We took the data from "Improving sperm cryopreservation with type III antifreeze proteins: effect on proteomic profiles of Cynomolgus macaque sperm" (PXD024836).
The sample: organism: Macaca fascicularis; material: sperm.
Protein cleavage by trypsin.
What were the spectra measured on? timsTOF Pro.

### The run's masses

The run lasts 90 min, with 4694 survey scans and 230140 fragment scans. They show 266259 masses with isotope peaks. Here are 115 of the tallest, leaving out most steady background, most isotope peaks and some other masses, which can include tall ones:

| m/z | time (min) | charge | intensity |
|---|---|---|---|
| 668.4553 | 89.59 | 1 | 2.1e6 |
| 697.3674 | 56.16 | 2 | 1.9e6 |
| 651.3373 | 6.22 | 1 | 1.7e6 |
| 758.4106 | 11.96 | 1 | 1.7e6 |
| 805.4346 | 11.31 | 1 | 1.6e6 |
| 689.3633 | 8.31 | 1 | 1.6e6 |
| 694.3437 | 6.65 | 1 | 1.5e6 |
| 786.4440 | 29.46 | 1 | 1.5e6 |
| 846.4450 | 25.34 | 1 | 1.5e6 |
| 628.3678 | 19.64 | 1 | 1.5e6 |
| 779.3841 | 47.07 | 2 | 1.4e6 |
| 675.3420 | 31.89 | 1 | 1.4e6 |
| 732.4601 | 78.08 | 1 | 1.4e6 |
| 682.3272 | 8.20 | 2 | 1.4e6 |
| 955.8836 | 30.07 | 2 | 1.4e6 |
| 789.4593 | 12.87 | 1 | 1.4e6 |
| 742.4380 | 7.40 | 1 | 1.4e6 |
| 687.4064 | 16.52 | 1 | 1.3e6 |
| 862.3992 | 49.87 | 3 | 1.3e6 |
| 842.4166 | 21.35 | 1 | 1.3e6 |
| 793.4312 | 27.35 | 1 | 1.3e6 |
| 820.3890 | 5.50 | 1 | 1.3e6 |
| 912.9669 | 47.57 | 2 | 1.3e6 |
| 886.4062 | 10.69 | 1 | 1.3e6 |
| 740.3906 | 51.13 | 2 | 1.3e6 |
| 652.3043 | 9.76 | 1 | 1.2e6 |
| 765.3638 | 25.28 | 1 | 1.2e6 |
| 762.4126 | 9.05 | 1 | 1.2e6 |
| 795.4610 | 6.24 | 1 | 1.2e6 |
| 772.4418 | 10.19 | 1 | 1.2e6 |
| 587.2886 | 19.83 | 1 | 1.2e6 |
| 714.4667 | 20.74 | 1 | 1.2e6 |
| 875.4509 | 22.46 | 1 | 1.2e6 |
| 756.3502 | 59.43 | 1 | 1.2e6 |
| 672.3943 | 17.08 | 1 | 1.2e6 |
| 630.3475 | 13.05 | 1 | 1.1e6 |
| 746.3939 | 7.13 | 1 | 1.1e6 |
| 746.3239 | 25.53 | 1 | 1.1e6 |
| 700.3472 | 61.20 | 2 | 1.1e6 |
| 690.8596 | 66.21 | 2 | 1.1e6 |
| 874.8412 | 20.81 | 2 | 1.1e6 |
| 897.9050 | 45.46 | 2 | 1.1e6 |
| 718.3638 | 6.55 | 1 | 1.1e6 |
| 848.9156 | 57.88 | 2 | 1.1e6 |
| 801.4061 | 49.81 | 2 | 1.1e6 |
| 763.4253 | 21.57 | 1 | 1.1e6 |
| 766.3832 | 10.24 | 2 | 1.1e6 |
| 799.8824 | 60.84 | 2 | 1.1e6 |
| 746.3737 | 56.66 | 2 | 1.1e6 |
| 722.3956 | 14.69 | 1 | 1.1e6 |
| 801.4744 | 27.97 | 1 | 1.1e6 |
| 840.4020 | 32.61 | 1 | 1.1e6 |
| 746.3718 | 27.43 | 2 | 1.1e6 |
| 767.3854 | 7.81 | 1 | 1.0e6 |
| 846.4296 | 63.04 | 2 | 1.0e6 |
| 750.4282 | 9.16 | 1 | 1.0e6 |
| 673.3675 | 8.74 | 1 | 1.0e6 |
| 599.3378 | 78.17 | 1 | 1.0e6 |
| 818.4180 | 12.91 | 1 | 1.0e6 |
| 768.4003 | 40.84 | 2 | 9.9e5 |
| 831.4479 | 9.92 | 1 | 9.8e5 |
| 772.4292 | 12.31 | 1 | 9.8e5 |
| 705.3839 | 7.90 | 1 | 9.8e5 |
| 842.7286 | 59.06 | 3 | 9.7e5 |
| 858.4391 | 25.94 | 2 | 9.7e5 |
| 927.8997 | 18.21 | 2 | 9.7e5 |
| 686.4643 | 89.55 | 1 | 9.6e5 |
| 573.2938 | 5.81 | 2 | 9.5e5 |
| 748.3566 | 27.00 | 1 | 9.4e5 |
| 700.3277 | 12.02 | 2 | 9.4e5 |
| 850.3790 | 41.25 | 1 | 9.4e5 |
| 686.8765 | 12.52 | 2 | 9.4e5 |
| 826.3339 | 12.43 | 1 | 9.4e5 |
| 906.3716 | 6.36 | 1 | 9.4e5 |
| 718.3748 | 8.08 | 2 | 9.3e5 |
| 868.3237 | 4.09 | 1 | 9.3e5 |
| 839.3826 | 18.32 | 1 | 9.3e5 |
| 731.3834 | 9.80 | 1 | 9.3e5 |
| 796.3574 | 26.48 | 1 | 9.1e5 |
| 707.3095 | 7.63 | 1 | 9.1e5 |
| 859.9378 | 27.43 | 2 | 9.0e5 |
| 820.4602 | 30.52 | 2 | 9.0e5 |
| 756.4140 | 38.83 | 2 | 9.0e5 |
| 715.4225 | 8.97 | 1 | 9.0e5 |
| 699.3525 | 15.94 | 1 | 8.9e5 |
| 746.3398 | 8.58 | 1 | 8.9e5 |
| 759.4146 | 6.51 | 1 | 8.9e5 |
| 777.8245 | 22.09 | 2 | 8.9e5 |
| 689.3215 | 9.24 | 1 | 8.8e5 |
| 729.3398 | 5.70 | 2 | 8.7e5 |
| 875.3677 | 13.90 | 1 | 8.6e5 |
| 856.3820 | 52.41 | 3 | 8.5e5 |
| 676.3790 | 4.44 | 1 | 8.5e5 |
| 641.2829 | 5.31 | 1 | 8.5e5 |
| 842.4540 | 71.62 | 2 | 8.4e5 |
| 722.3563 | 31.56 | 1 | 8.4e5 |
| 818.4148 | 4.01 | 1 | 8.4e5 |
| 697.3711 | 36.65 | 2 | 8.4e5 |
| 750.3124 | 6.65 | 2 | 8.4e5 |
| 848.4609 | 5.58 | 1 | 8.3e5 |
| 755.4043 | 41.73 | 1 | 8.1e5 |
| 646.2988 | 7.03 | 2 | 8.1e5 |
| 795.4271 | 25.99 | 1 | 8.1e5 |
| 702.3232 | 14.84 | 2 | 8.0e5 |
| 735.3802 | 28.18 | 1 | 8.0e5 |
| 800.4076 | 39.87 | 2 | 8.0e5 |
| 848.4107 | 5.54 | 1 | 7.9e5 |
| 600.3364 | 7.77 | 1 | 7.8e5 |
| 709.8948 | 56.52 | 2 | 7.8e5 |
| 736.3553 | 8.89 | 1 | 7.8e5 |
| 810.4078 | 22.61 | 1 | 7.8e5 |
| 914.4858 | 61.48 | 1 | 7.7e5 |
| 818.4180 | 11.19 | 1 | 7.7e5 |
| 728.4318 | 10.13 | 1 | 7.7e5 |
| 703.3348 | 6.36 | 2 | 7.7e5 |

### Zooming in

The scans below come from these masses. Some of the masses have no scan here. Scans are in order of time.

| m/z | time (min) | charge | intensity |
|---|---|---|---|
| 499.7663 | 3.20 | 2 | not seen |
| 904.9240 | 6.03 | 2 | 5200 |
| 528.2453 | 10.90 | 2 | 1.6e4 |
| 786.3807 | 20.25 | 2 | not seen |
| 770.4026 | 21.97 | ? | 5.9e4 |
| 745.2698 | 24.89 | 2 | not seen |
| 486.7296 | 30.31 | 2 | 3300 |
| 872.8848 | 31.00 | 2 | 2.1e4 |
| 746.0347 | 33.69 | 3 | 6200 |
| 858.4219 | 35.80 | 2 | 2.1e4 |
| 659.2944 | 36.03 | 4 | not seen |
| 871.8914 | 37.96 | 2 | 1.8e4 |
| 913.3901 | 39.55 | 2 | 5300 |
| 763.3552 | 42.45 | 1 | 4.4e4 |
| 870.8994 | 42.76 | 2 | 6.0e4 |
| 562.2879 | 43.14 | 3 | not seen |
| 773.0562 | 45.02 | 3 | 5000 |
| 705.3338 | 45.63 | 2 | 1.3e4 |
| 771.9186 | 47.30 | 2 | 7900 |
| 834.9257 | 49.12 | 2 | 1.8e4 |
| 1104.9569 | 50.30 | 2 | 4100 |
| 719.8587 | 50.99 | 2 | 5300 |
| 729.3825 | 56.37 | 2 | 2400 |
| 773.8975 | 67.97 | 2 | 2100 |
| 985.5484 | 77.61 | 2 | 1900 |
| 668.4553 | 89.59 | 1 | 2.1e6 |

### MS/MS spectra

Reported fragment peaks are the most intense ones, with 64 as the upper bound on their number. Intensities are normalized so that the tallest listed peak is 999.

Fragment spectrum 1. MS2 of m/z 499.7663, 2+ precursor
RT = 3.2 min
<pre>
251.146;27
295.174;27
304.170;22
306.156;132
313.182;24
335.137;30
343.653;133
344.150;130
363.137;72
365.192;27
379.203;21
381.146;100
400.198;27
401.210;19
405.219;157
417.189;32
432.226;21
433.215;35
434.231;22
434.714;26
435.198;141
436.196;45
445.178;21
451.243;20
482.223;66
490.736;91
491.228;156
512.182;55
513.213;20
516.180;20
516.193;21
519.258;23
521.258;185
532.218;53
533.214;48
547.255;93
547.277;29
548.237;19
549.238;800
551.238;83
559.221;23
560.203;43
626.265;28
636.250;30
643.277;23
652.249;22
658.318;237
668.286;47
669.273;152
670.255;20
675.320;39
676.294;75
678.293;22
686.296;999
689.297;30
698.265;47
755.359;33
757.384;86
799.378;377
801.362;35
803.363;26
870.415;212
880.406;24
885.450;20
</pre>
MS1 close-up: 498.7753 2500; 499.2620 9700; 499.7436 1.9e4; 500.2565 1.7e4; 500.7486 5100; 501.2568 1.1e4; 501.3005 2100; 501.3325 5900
Proposed sequence: IQVHSTASR
Est. probability: 90%
Assigned peaks:
mz,ion
379.203,y7++
434.231,y4
434.714,y8-NH3++
521.258,y5
658.318,y6
757.384,y7
885.450,y8

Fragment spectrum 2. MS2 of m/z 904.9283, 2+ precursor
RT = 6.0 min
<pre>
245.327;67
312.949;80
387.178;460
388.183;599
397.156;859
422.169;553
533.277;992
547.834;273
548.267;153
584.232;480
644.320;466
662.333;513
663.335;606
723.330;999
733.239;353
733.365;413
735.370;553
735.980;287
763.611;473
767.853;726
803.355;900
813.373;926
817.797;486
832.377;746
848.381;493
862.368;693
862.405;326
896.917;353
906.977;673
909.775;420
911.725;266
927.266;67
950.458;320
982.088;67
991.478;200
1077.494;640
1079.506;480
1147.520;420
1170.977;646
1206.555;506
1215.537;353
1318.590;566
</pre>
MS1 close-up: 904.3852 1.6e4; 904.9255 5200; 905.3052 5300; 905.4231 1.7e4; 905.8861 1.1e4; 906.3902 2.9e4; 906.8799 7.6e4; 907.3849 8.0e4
Proposed sequence: IAYQQQSQEAEKEEK
Est. probability: 85%
Assigned peaks:
mz,ion
387.178,y3-H2O
644.320,y5-H2O
662.333,y5
733.365,y6
848.381,y14++
862.405,y7
1077.494,y9
1147.520,b10

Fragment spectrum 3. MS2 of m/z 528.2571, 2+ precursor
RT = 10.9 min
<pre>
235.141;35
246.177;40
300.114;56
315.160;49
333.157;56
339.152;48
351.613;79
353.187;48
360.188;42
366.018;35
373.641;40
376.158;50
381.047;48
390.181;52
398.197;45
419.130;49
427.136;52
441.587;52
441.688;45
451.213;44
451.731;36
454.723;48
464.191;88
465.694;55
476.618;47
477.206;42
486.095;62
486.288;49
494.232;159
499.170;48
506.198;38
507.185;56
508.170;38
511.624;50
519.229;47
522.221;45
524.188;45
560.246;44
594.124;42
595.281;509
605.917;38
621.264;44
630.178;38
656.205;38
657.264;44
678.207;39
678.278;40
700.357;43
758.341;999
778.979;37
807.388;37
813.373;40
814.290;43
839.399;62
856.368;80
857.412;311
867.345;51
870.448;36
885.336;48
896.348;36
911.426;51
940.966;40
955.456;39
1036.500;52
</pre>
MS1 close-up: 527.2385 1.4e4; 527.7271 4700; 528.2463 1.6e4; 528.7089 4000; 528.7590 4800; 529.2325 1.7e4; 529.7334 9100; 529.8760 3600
Proposed sequence: TPVYTTSMR
Est. probability: 98%
Assigned peaks:
mz,ion
376.158,y3-NH3
477.206,y4-NH3
494.232,y4
595.281,y5
758.341,y6
839.399,y7-H2O
857.412,y7

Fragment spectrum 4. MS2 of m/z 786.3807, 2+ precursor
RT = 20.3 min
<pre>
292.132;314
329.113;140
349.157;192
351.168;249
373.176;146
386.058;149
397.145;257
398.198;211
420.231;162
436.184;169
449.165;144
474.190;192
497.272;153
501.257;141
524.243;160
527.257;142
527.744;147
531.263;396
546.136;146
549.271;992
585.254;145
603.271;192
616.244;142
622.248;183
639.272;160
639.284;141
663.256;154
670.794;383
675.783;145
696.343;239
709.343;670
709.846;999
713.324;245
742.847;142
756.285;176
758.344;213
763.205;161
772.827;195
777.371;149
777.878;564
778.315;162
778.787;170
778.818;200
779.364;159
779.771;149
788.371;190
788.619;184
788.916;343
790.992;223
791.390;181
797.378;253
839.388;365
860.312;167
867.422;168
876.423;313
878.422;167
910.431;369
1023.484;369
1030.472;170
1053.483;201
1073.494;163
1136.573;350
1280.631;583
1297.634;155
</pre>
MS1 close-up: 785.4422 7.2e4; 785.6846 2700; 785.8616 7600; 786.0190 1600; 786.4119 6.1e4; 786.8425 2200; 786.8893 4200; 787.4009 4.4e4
Proposed sequence: PGHGSLFIEDTAAEK
Est. probability: 99%
Assigned peaks:
mz,ion
292.132,b3
349.157,b4
373.176,y7-H2O++
436.184,b5
501.257,y5-H2O
527.257,b10++
531.263,b6-H2O
549.271,b6
696.343,b7
709.343,y13++
709.846,y13++ isotope
713.324,b14++
777.371,precursor-H2O++
777.878,precursor-NH3++
876.423,y8
1023.484,y9
1053.483,b10
1136.573,y10
1280.631,y12

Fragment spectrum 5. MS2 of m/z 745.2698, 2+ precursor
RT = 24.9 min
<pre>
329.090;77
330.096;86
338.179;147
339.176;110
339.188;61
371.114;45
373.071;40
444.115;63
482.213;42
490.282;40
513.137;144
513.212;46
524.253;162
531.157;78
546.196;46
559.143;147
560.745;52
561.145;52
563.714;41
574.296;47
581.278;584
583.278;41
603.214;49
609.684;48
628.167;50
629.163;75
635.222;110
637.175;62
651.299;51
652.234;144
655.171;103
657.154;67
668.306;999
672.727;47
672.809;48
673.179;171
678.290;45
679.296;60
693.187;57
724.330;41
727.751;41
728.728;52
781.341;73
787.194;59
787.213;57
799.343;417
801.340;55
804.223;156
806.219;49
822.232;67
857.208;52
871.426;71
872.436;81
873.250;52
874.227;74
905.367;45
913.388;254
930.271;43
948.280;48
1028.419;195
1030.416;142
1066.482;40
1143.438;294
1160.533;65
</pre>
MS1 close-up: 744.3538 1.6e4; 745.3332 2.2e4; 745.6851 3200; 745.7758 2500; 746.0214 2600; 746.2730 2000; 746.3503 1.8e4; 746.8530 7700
Proposed sequence: EGC[+57.0215]DDNMSGWYR
Est. probability: 99%
Assigned peaks:
mz,ion
329.090,b3-H2O
338.179,y2
444.115,b4-H2O
524.253,y3
559.143,b5-H2O
563.714,y9-NH3++
581.278,y4
652.234,y10++
668.306,y5
673.179,b6-H2O
781.341,y6-H2O
799.343,y6
804.223,b7-H2O
822.232,b7
913.388,y7
948.280,b9-H2O
1028.419,y8
1143.438,y9

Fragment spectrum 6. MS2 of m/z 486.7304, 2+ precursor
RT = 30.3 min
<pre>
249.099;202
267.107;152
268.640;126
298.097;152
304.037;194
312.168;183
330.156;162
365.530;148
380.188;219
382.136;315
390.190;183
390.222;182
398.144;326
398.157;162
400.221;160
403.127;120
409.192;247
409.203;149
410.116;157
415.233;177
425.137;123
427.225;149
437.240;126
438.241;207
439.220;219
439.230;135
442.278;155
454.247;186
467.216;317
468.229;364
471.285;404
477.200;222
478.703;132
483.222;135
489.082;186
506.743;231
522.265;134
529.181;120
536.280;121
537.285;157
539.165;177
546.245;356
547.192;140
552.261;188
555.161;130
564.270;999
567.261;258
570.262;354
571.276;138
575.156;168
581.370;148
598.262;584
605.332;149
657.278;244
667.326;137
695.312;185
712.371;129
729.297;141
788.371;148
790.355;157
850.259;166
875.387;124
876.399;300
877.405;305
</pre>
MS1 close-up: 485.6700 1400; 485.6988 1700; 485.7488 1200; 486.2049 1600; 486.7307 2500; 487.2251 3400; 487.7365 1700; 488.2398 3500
Proposed sequence: PSLEHMMK
Est. probability: 95%
Assigned peaks:
mz,ion
409.192,y3
409.203,b4-H2O
536.280,a5
546.245,y4
564.270,b5
657.278,y5-H2O
695.312,b6
788.371,y6
875.387,y7

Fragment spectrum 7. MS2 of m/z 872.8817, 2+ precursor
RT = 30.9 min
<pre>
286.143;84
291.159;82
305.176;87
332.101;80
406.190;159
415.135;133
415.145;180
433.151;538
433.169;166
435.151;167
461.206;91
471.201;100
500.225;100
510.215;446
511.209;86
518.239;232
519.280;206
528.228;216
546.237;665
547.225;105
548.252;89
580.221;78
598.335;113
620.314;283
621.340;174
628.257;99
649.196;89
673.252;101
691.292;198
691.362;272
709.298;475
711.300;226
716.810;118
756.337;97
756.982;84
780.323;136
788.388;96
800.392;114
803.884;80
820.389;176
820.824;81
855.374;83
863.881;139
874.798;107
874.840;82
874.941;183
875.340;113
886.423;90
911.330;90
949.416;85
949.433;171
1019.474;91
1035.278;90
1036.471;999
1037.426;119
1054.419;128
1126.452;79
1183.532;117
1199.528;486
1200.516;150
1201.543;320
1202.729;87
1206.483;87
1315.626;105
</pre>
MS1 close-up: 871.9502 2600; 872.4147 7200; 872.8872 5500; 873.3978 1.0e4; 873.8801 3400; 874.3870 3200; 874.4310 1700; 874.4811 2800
Proposed sequence: SEDTLYSEEATLDSGK
Est. probability: 99%
Assigned peaks:
mz,ion
291.159,y3
332.101,b3
406.190,y4
415.145,b4-H2O
433.151,b4
518.239,a5
519.280,y5
528.228,b5-H2O
546.237,b5
620.314,y6
691.292,b6-H2O
691.362,y7
709.298,b6
756.337,y14-NH3++
820.389,y8
863.881,precursor-H2O++
949.433,y9
1036.471,y10
1054.419,b9
1199.528,y11

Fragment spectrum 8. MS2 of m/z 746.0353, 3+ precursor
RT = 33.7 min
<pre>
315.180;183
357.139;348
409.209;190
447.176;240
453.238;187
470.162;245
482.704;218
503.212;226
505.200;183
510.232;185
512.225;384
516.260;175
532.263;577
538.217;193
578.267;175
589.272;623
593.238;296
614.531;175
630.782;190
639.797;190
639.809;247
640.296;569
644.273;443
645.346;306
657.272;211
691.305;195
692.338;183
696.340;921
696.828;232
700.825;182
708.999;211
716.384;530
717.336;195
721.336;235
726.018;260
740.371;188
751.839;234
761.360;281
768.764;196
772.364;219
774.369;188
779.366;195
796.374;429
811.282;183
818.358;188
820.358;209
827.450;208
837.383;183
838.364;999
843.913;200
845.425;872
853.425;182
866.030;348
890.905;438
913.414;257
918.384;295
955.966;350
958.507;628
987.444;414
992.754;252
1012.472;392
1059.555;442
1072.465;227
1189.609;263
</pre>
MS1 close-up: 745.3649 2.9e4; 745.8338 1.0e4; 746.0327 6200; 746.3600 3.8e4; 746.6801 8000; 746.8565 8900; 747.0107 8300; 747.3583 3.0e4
Proposed sequence: IVDKPGDHDAETLEAIAENAK
Est. probability: 90%
Assigned peaks:
mz,ion
532.263,y5
589.272,b11++
630.782,b12-H2O++
639.797,b12++
645.346,y6
696.340,b13++
716.384,y7
751.839,b14-H2O++
796.374,b15++
843.913,b16-H2O++
845.425,y8
890.905,y17++
958.507,y9
1012.472,y19++
1059.555,y10

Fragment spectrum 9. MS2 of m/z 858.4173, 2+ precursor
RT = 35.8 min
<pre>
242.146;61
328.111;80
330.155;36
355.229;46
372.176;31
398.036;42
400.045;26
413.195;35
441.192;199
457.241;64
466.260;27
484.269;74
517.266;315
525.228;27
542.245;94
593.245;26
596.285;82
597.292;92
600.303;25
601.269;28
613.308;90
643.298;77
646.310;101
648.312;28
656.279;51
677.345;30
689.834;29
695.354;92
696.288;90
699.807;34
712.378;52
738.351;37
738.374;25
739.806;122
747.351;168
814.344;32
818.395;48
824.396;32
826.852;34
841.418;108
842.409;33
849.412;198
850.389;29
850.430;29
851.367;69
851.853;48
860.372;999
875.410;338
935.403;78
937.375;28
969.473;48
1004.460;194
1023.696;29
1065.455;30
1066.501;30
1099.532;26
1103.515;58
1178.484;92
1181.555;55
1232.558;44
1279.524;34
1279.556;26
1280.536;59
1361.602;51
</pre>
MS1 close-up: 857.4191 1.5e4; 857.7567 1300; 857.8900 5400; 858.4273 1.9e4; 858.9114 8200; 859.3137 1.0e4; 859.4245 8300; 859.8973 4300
Proposed sequence: QLLEEVEGATEPTGSR
Est. probability: 99%
Assigned peaks:
mz,ion
242.146,b2
355.229,b3
466.260,b4-H2O
484.269,b4
517.266,y5
596.285,b5-NH3
613.308,b5
646.310,y6
695.354,b6-NH3
712.378,b6
747.351,y7
818.395,y8
824.396,b7-NH3
841.418,b7
849.412,precursor-H2O++
875.410,y9
969.473,b9
1004.460,y10
1103.515,y11
1181.555,b11-H2O
1232.558,y12
1361.602,y13

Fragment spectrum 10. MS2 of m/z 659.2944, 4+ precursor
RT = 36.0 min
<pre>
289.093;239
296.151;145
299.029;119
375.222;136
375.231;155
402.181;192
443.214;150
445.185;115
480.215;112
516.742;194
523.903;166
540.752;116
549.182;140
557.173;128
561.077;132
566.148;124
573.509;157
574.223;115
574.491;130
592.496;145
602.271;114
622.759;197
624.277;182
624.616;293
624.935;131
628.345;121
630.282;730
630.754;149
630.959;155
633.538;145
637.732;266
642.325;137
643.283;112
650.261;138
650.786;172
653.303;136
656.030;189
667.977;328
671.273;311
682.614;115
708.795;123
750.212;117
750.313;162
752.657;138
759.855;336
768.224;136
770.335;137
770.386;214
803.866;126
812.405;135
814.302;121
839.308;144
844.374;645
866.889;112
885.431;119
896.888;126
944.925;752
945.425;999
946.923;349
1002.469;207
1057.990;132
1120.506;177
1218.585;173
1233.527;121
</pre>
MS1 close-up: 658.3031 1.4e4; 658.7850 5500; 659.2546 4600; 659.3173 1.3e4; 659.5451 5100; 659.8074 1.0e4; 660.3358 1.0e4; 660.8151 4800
Proposed sequence: GMGVC[+57.0215]QLPGESHYVSFDGSNHSIR
Est. probability: 80%
Assigned peaks:
mz,ion
375.231,y3
443.214,y8++
445.185,int. GVC[+57.0215]Q
516.742,y9++
630.282,y17+++
667.977,y18+++
671.273,int. PGESHY
708.795,b13++
759.855,y13++
770.386,y7
866.889,b16-NH3++
885.431,y8
944.925,y17++
945.425,y17++ isotope
1218.585,y11

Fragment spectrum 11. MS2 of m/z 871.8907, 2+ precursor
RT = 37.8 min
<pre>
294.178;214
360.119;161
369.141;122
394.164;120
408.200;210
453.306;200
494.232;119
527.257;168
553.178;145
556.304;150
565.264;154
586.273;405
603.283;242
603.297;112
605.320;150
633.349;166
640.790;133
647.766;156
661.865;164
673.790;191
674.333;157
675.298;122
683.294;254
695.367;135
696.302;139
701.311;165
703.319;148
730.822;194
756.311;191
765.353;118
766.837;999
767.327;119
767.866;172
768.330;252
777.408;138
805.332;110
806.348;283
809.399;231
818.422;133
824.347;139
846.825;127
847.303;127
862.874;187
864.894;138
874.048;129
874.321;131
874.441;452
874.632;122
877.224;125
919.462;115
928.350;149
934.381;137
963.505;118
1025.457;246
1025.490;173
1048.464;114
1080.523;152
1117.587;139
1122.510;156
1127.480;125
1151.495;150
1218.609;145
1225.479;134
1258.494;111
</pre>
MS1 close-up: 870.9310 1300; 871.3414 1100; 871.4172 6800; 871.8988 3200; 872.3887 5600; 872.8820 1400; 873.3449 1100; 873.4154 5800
Proposed sequence: [-17.0265]-QVPASHDSELMASMTR
Est. probability: 90%
Assigned peaks:
mz,ion
394.164,b8-H2O++
494.232,y4
565.264,y5
586.273,b6-NH3
603.283,b6
673.790,y12-H2O++
696.302,y6
766.837,y14++
805.332,b8
809.399,y7
862.874,precursor-H2O++
934.381,b9
1025.490,y9
1122.510,y10-H2O

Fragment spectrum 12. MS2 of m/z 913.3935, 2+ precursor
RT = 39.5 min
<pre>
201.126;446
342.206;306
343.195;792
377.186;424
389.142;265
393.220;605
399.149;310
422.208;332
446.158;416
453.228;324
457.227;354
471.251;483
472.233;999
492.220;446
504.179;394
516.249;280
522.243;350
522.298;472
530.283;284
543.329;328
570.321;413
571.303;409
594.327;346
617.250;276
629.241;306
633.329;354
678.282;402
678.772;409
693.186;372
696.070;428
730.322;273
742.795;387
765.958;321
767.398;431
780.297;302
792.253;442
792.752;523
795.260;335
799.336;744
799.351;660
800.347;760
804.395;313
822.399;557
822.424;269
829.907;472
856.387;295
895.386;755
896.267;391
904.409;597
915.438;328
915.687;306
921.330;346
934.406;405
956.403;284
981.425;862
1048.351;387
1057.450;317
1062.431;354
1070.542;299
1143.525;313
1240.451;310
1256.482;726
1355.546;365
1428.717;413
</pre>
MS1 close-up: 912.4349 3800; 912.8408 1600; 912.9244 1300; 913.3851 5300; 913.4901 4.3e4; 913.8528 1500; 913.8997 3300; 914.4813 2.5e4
Proposed sequence: DLIEVC[+57.0215]DC[+57.0215]QYHFAR
Est. probability: 99%
Assigned peaks:
mz,ion
201.126,a2
342.206,b3
393.220,y3
453.228,b4-H2O
471.251,b4
530.283,y4
570.321,b5
678.282,y10++
742.795,y11++
799.351,y12++
904.409,precursor-H2O++
981.425,y7
1256.482,y9
1355.546,y10

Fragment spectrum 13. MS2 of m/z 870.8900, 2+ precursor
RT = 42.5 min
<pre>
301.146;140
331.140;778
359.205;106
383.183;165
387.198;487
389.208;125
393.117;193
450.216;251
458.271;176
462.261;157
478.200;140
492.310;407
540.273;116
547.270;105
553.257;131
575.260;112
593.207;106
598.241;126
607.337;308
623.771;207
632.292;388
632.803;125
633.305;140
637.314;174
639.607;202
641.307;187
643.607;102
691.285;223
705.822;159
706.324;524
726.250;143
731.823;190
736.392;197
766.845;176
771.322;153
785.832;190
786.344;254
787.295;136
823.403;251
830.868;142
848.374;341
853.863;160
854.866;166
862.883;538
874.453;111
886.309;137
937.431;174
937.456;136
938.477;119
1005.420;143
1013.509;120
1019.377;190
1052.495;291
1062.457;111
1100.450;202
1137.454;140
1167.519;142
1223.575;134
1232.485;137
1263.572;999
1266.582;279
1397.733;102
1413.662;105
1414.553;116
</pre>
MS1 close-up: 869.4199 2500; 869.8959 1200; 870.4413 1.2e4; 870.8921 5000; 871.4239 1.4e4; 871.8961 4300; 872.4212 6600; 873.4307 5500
Proposed sequence: LGC[+57.0215]FPDNNSEDFVVK
Est. probability: 99%
Assigned peaks:
mz,ion
331.140,b3
450.216,a4
478.200,b4
492.310,y4
575.260,b5
607.337,y5
623.771,y11-NH3++
632.292,y11++
705.822,y12++
736.392,y6
785.832,y13++
787.295,b7-NH3
823.403,y7
937.456,y8
1005.420,b9
1263.572,y11

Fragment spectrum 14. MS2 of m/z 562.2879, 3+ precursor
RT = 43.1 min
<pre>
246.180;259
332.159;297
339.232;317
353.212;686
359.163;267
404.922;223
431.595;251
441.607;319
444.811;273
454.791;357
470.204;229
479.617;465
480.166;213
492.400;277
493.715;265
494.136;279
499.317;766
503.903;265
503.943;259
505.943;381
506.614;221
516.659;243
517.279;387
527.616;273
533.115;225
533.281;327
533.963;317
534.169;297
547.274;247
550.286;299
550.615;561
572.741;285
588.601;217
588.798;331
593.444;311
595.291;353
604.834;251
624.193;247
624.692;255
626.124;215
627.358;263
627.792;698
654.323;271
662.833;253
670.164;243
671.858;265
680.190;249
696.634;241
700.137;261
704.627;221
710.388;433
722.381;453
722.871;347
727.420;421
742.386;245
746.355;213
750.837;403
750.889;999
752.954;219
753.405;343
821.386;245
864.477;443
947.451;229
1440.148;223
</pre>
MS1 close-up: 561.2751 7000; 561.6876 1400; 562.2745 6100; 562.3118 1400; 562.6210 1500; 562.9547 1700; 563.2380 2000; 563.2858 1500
Proposed sequence: SPGTAM[+15.9949]IFHDIPGVVK
Est. probability: 90%
Assigned peaks:
mz,ion
246.180,y2
499.317,y5
533.281,y15+++
671.858,y12++
722.381,y13++
727.420,y7
742.386,y14-NH3++
750.889,y14++
821.386,b8
864.477,y8

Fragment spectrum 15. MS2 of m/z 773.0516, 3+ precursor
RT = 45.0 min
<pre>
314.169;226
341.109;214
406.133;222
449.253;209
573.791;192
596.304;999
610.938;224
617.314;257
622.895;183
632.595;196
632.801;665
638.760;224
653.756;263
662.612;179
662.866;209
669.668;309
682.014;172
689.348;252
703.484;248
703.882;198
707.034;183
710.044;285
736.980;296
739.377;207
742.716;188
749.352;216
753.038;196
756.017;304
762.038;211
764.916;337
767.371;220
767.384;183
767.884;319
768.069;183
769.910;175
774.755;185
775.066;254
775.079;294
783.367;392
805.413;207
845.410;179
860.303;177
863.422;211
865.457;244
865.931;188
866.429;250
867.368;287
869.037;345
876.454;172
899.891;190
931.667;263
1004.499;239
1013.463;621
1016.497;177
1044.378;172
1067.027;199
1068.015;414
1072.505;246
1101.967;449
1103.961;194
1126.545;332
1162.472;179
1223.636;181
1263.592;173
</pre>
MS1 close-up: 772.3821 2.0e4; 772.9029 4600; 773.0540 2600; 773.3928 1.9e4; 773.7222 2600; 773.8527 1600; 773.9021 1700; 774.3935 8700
Proposed sequence: ALEC[+57.0215]LKEPLHITETC[+57.0215]LAYR
Est. probability: 90%
Assigned peaks:
mz,ion
314.169,b3
596.304,b10++
767.384,precursor-NH3+++
767.884,b13++
783.367,y6
865.931,y14++
866.429,y14++ isotope
1013.463,y8
1067.027,y17++
1126.545,y9
1263.592,y10

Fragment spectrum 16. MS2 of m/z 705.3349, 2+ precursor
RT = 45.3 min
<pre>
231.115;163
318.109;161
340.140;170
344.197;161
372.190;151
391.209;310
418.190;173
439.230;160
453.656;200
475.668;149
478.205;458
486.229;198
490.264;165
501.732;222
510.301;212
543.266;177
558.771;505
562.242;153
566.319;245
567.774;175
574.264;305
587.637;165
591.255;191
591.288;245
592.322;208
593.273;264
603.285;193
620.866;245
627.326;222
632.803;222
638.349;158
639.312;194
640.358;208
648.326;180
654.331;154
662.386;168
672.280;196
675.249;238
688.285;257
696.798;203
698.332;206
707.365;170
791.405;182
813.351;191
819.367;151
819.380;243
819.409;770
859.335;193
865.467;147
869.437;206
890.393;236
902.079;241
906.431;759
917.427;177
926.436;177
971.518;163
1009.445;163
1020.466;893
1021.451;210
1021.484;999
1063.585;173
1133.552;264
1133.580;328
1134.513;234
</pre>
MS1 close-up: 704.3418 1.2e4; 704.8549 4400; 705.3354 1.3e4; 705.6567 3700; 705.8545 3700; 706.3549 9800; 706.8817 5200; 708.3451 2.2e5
Proposed sequence: EFLNSDLLEDSK
Est. probability: 90%
Assigned peaks:
mz,ion
372.190,b3-H2O
478.205,y4
486.229,b4-H2O
501.732,y9-H2O++
558.771,y10-NH3++
574.264,y5-NH3
591.288,b5
688.285,b6-H2O
819.380,b7
819.409,y7
906.431,y8
1020.466,y9
1133.580,y10

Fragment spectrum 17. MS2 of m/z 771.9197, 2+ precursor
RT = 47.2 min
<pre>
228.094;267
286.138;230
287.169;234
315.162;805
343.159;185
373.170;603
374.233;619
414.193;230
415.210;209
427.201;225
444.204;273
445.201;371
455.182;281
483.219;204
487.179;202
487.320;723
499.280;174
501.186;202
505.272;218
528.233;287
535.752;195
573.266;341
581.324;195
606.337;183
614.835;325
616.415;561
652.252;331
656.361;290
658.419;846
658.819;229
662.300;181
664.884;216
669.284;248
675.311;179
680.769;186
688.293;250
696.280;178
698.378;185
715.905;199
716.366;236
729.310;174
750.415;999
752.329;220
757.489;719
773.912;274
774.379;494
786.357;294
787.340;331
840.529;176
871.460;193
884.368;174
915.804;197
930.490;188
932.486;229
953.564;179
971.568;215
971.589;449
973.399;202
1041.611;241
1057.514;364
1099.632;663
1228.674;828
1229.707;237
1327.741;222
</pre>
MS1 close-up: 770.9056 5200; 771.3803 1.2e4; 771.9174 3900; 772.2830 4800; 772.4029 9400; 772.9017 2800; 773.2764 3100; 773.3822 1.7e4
Proposed sequence: ASGVEGADVVK[+43.0058]LLNK
Est. probability: 90%
Assigned peaks:
mz,ion
286.138,int. GVE
287.169,a4
315.162,b4
343.159,int. GVEG
373.170,int. SGVE
374.233,y3
444.204,b5
483.219,b6-H2O
487.320,y4
606.337,y11-NH3++
614.835,y11++
658.419,y5
669.284,b8-H2O
757.489,y6
786.357,b9
953.564,y8-H2O
971.589,y8
1099.632,y10
1228.674,y11
1327.741,y12

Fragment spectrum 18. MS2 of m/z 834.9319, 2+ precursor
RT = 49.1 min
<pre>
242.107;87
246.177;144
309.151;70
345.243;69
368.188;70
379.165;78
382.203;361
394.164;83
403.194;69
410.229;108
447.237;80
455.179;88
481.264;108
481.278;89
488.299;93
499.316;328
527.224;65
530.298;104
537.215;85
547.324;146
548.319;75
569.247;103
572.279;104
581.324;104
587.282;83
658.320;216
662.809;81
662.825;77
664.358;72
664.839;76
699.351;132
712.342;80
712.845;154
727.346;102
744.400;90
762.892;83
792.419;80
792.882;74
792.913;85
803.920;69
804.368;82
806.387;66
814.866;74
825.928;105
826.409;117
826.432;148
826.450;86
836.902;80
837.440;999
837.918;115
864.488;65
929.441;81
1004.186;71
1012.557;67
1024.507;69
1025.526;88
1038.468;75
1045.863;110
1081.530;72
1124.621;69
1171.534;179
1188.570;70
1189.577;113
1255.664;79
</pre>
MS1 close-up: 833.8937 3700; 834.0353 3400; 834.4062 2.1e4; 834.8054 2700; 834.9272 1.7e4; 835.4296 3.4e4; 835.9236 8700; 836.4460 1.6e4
Compared with scan 14, this peptide measures about 15.99 Da lighter. Recurring here: that scan's y2, y5 and y8.
Proposed sequence: SPGTAMIFHDIPGVVK
Est. probability: 90%
Assigned peaks:
mz,ion
242.107,b3
246.177,y2
345.243,y3
499.316,y5
527.224,b6-H2O
658.320,b7
662.825,b13++
712.342,b14++
825.928,precursor-H2O++
826.432,precursor-NH3++
864.488,y8
1124.621,y10
1255.664,y11

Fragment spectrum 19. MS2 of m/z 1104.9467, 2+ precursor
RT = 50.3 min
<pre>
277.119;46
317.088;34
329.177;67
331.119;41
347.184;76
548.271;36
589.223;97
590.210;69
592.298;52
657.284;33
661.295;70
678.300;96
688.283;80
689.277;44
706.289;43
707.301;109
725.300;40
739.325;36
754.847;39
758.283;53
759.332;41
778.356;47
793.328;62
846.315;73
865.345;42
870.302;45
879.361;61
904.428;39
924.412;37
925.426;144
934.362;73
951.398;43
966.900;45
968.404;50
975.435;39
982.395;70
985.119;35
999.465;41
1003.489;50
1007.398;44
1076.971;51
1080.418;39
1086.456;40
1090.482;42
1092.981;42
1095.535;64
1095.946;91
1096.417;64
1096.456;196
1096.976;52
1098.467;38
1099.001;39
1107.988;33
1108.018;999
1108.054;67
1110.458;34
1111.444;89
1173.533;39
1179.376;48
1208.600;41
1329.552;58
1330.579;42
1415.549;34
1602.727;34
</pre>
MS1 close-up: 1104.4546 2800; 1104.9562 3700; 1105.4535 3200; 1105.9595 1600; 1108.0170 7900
Proposed sequence: EFTDNVSSAFEQ[+0.9840]DDFEEAK
Est. probability: 30%
Assigned peaks:
mz,ion
277.119,b2
329.177,y3-H2O
589.223,b5-H2O
590.210,b5-NH3
688.283,b6-H2O
689.277,b6-NH3
793.328,b7
934.362,b9-NH3
951.398,b9
966.900,y17++
982.395,y8
1095.946,precursor-H2O++
1096.456,precursor-NH3++
1098.467,b10
1111.444,y9
1329.552,y11

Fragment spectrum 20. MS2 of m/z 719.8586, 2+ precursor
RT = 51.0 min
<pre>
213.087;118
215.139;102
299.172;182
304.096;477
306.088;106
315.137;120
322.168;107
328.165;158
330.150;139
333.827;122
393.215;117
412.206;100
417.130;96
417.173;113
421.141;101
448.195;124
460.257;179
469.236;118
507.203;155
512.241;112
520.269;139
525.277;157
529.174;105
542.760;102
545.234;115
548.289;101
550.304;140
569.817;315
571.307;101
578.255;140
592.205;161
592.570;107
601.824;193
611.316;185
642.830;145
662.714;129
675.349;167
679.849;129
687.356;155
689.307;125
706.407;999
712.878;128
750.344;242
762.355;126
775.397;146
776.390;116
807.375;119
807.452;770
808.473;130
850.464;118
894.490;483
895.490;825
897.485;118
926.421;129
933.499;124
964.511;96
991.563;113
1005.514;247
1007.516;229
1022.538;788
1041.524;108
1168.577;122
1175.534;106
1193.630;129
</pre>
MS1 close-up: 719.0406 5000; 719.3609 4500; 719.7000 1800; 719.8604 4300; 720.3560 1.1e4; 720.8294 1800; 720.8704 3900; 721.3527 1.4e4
Proposed sequence: DMGLQSTPFTLTK
Est. probability: 90%
Assigned peaks:
mz,ion
304.096,b3
417.173,b4
545.234,b5
706.407,y6
807.452,y7
894.490,y8
1005.514,y9-NH3
1022.538,y9

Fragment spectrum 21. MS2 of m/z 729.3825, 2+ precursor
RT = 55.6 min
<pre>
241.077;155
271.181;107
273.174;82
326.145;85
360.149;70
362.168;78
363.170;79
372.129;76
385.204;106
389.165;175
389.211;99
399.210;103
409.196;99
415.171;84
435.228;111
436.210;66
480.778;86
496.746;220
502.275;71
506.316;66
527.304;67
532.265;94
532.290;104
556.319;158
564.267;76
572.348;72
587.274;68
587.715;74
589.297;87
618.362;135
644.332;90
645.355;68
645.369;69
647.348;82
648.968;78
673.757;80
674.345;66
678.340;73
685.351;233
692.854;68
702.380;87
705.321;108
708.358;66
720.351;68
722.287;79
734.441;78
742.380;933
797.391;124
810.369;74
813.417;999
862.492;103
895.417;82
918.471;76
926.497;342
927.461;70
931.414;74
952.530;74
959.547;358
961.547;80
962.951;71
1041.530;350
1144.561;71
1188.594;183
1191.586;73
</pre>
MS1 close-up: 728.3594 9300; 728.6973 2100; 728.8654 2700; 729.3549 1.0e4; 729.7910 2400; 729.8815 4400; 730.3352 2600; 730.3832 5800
Proposed sequence: GLVFDIAGEGNLPR
Est. probability: 99%
Assigned peaks:
mz,ion
362.168,int. VFD
532.265,b5
556.319,y5
644.332,y12++
645.355,b6
685.351,y6
742.380,y7
813.417,y8
926.497,y9
1041.530,y10
1188.594,y11

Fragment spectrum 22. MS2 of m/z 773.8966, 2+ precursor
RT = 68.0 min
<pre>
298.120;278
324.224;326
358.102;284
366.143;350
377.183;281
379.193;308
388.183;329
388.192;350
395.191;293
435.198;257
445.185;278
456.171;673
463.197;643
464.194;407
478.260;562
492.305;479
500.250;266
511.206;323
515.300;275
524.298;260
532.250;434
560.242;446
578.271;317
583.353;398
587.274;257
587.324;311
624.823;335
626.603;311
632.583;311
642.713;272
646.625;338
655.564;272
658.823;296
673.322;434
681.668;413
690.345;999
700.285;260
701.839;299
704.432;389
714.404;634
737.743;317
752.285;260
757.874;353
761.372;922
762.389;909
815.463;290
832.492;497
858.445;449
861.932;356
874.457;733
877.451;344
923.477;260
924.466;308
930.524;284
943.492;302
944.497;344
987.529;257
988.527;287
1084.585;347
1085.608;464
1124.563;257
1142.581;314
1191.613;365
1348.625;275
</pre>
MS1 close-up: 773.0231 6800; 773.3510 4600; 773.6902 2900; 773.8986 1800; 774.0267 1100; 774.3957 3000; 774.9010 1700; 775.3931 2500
Proposed sequence: PFMSPLLAPDSMLK
Est. probability: 90%
Assigned peaks:
mz,ion
435.198,a4
445.185,b4-H2O
463.197,b4
478.260,y4
532.250,a5
560.242,b5
673.322,y6-NH3
690.345,y6
761.372,y7
874.457,y8
987.529,y9
988.527,y9 isotope
1084.585,y10

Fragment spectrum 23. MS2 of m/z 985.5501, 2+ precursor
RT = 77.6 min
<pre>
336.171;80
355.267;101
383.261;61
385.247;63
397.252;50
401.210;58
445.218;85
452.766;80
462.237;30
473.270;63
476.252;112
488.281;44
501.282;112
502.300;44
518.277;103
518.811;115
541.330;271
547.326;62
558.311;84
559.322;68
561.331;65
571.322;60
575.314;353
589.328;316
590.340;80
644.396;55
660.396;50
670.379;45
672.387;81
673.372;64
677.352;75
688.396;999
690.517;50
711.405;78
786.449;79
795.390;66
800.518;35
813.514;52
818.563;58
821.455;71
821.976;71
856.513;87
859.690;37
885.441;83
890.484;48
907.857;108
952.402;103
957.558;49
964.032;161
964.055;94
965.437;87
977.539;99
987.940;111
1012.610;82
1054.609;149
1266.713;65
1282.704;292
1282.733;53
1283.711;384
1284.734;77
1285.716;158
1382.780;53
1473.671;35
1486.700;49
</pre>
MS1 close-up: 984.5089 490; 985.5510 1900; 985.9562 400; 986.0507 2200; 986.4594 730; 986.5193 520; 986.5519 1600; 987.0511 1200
Proposed sequence: GISAFLVPMPTPGLTLGK[+43.0058]K
Est. probability: 25%
Could also be: GISAFLVPMPTPGLTLGKK[+43.0058] [10%]
Positional isomers that this scan does not fully resolve.
Assigned peaks, taking the likeliest candidate:
mz,ion
476.252,b5
518.811,y10-H2O++
561.331,a6
571.322,b6-H2O
589.328,b6
660.396,a7
670.379,b7-H2O
688.396,b7
821.455,y15++
856.513,y8
957.558,y9
1054.609,y10
1282.733,y12

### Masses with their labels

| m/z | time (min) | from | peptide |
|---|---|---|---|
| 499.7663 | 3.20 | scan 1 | IQVHSTASR |
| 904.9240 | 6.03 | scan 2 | IAYQQQSQEAEKEEK |
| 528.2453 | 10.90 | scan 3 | TPVYTTSMR |
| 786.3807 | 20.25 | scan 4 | PGHGSLFIEDTAAEK |
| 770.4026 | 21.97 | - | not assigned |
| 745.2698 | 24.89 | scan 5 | EGC[+57.0215]DDNMSGWYR |
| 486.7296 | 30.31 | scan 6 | PSLEHMMK |
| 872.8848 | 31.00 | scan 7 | SEDTLYSEEATLDSGK |
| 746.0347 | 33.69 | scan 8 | IVDKPGDHDAETLEAIAENAK |
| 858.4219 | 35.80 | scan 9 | QLLEEVEGATEPTGSR |
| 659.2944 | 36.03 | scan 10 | GMGVC[+57.0215]QLPGESHYVSFDGSNHSIR (uncertain) |
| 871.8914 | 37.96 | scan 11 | [-17.0265]-QVPASHDSELMASMTR |
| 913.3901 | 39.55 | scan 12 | DLIEVC[+57.0215]DC[+57.0215]QYHFAR |
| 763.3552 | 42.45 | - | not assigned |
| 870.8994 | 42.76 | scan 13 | LGC[+57.0215]FPDNNSEDFVVK |
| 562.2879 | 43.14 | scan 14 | SPGTAM[+15.9949]IFHDIPGVVK |
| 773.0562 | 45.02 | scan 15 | ALEC[+57.0215]LKEPLHITETC[+57.0215]LAYR |
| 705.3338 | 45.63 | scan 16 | EFLNSDLLEDSK |
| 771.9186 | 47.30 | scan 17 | ASGVEGADVVK[+43.0058]LLNK |
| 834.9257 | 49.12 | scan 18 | SPGTAMIFHDIPGVVK |
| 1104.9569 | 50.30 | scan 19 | EFTDNVSSAFEQ[+0.9840]DDFEEAK (only a guess) |
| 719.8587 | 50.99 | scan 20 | DMGLQSTPFTLTK |
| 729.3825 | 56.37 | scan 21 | GLVFDIAGEGNLPR |
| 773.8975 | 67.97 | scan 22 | PFMSPLLAPDSMLK |
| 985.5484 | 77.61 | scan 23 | GISAFLVPMPTPGLTLGK[+43.0058]K (only a guess) |
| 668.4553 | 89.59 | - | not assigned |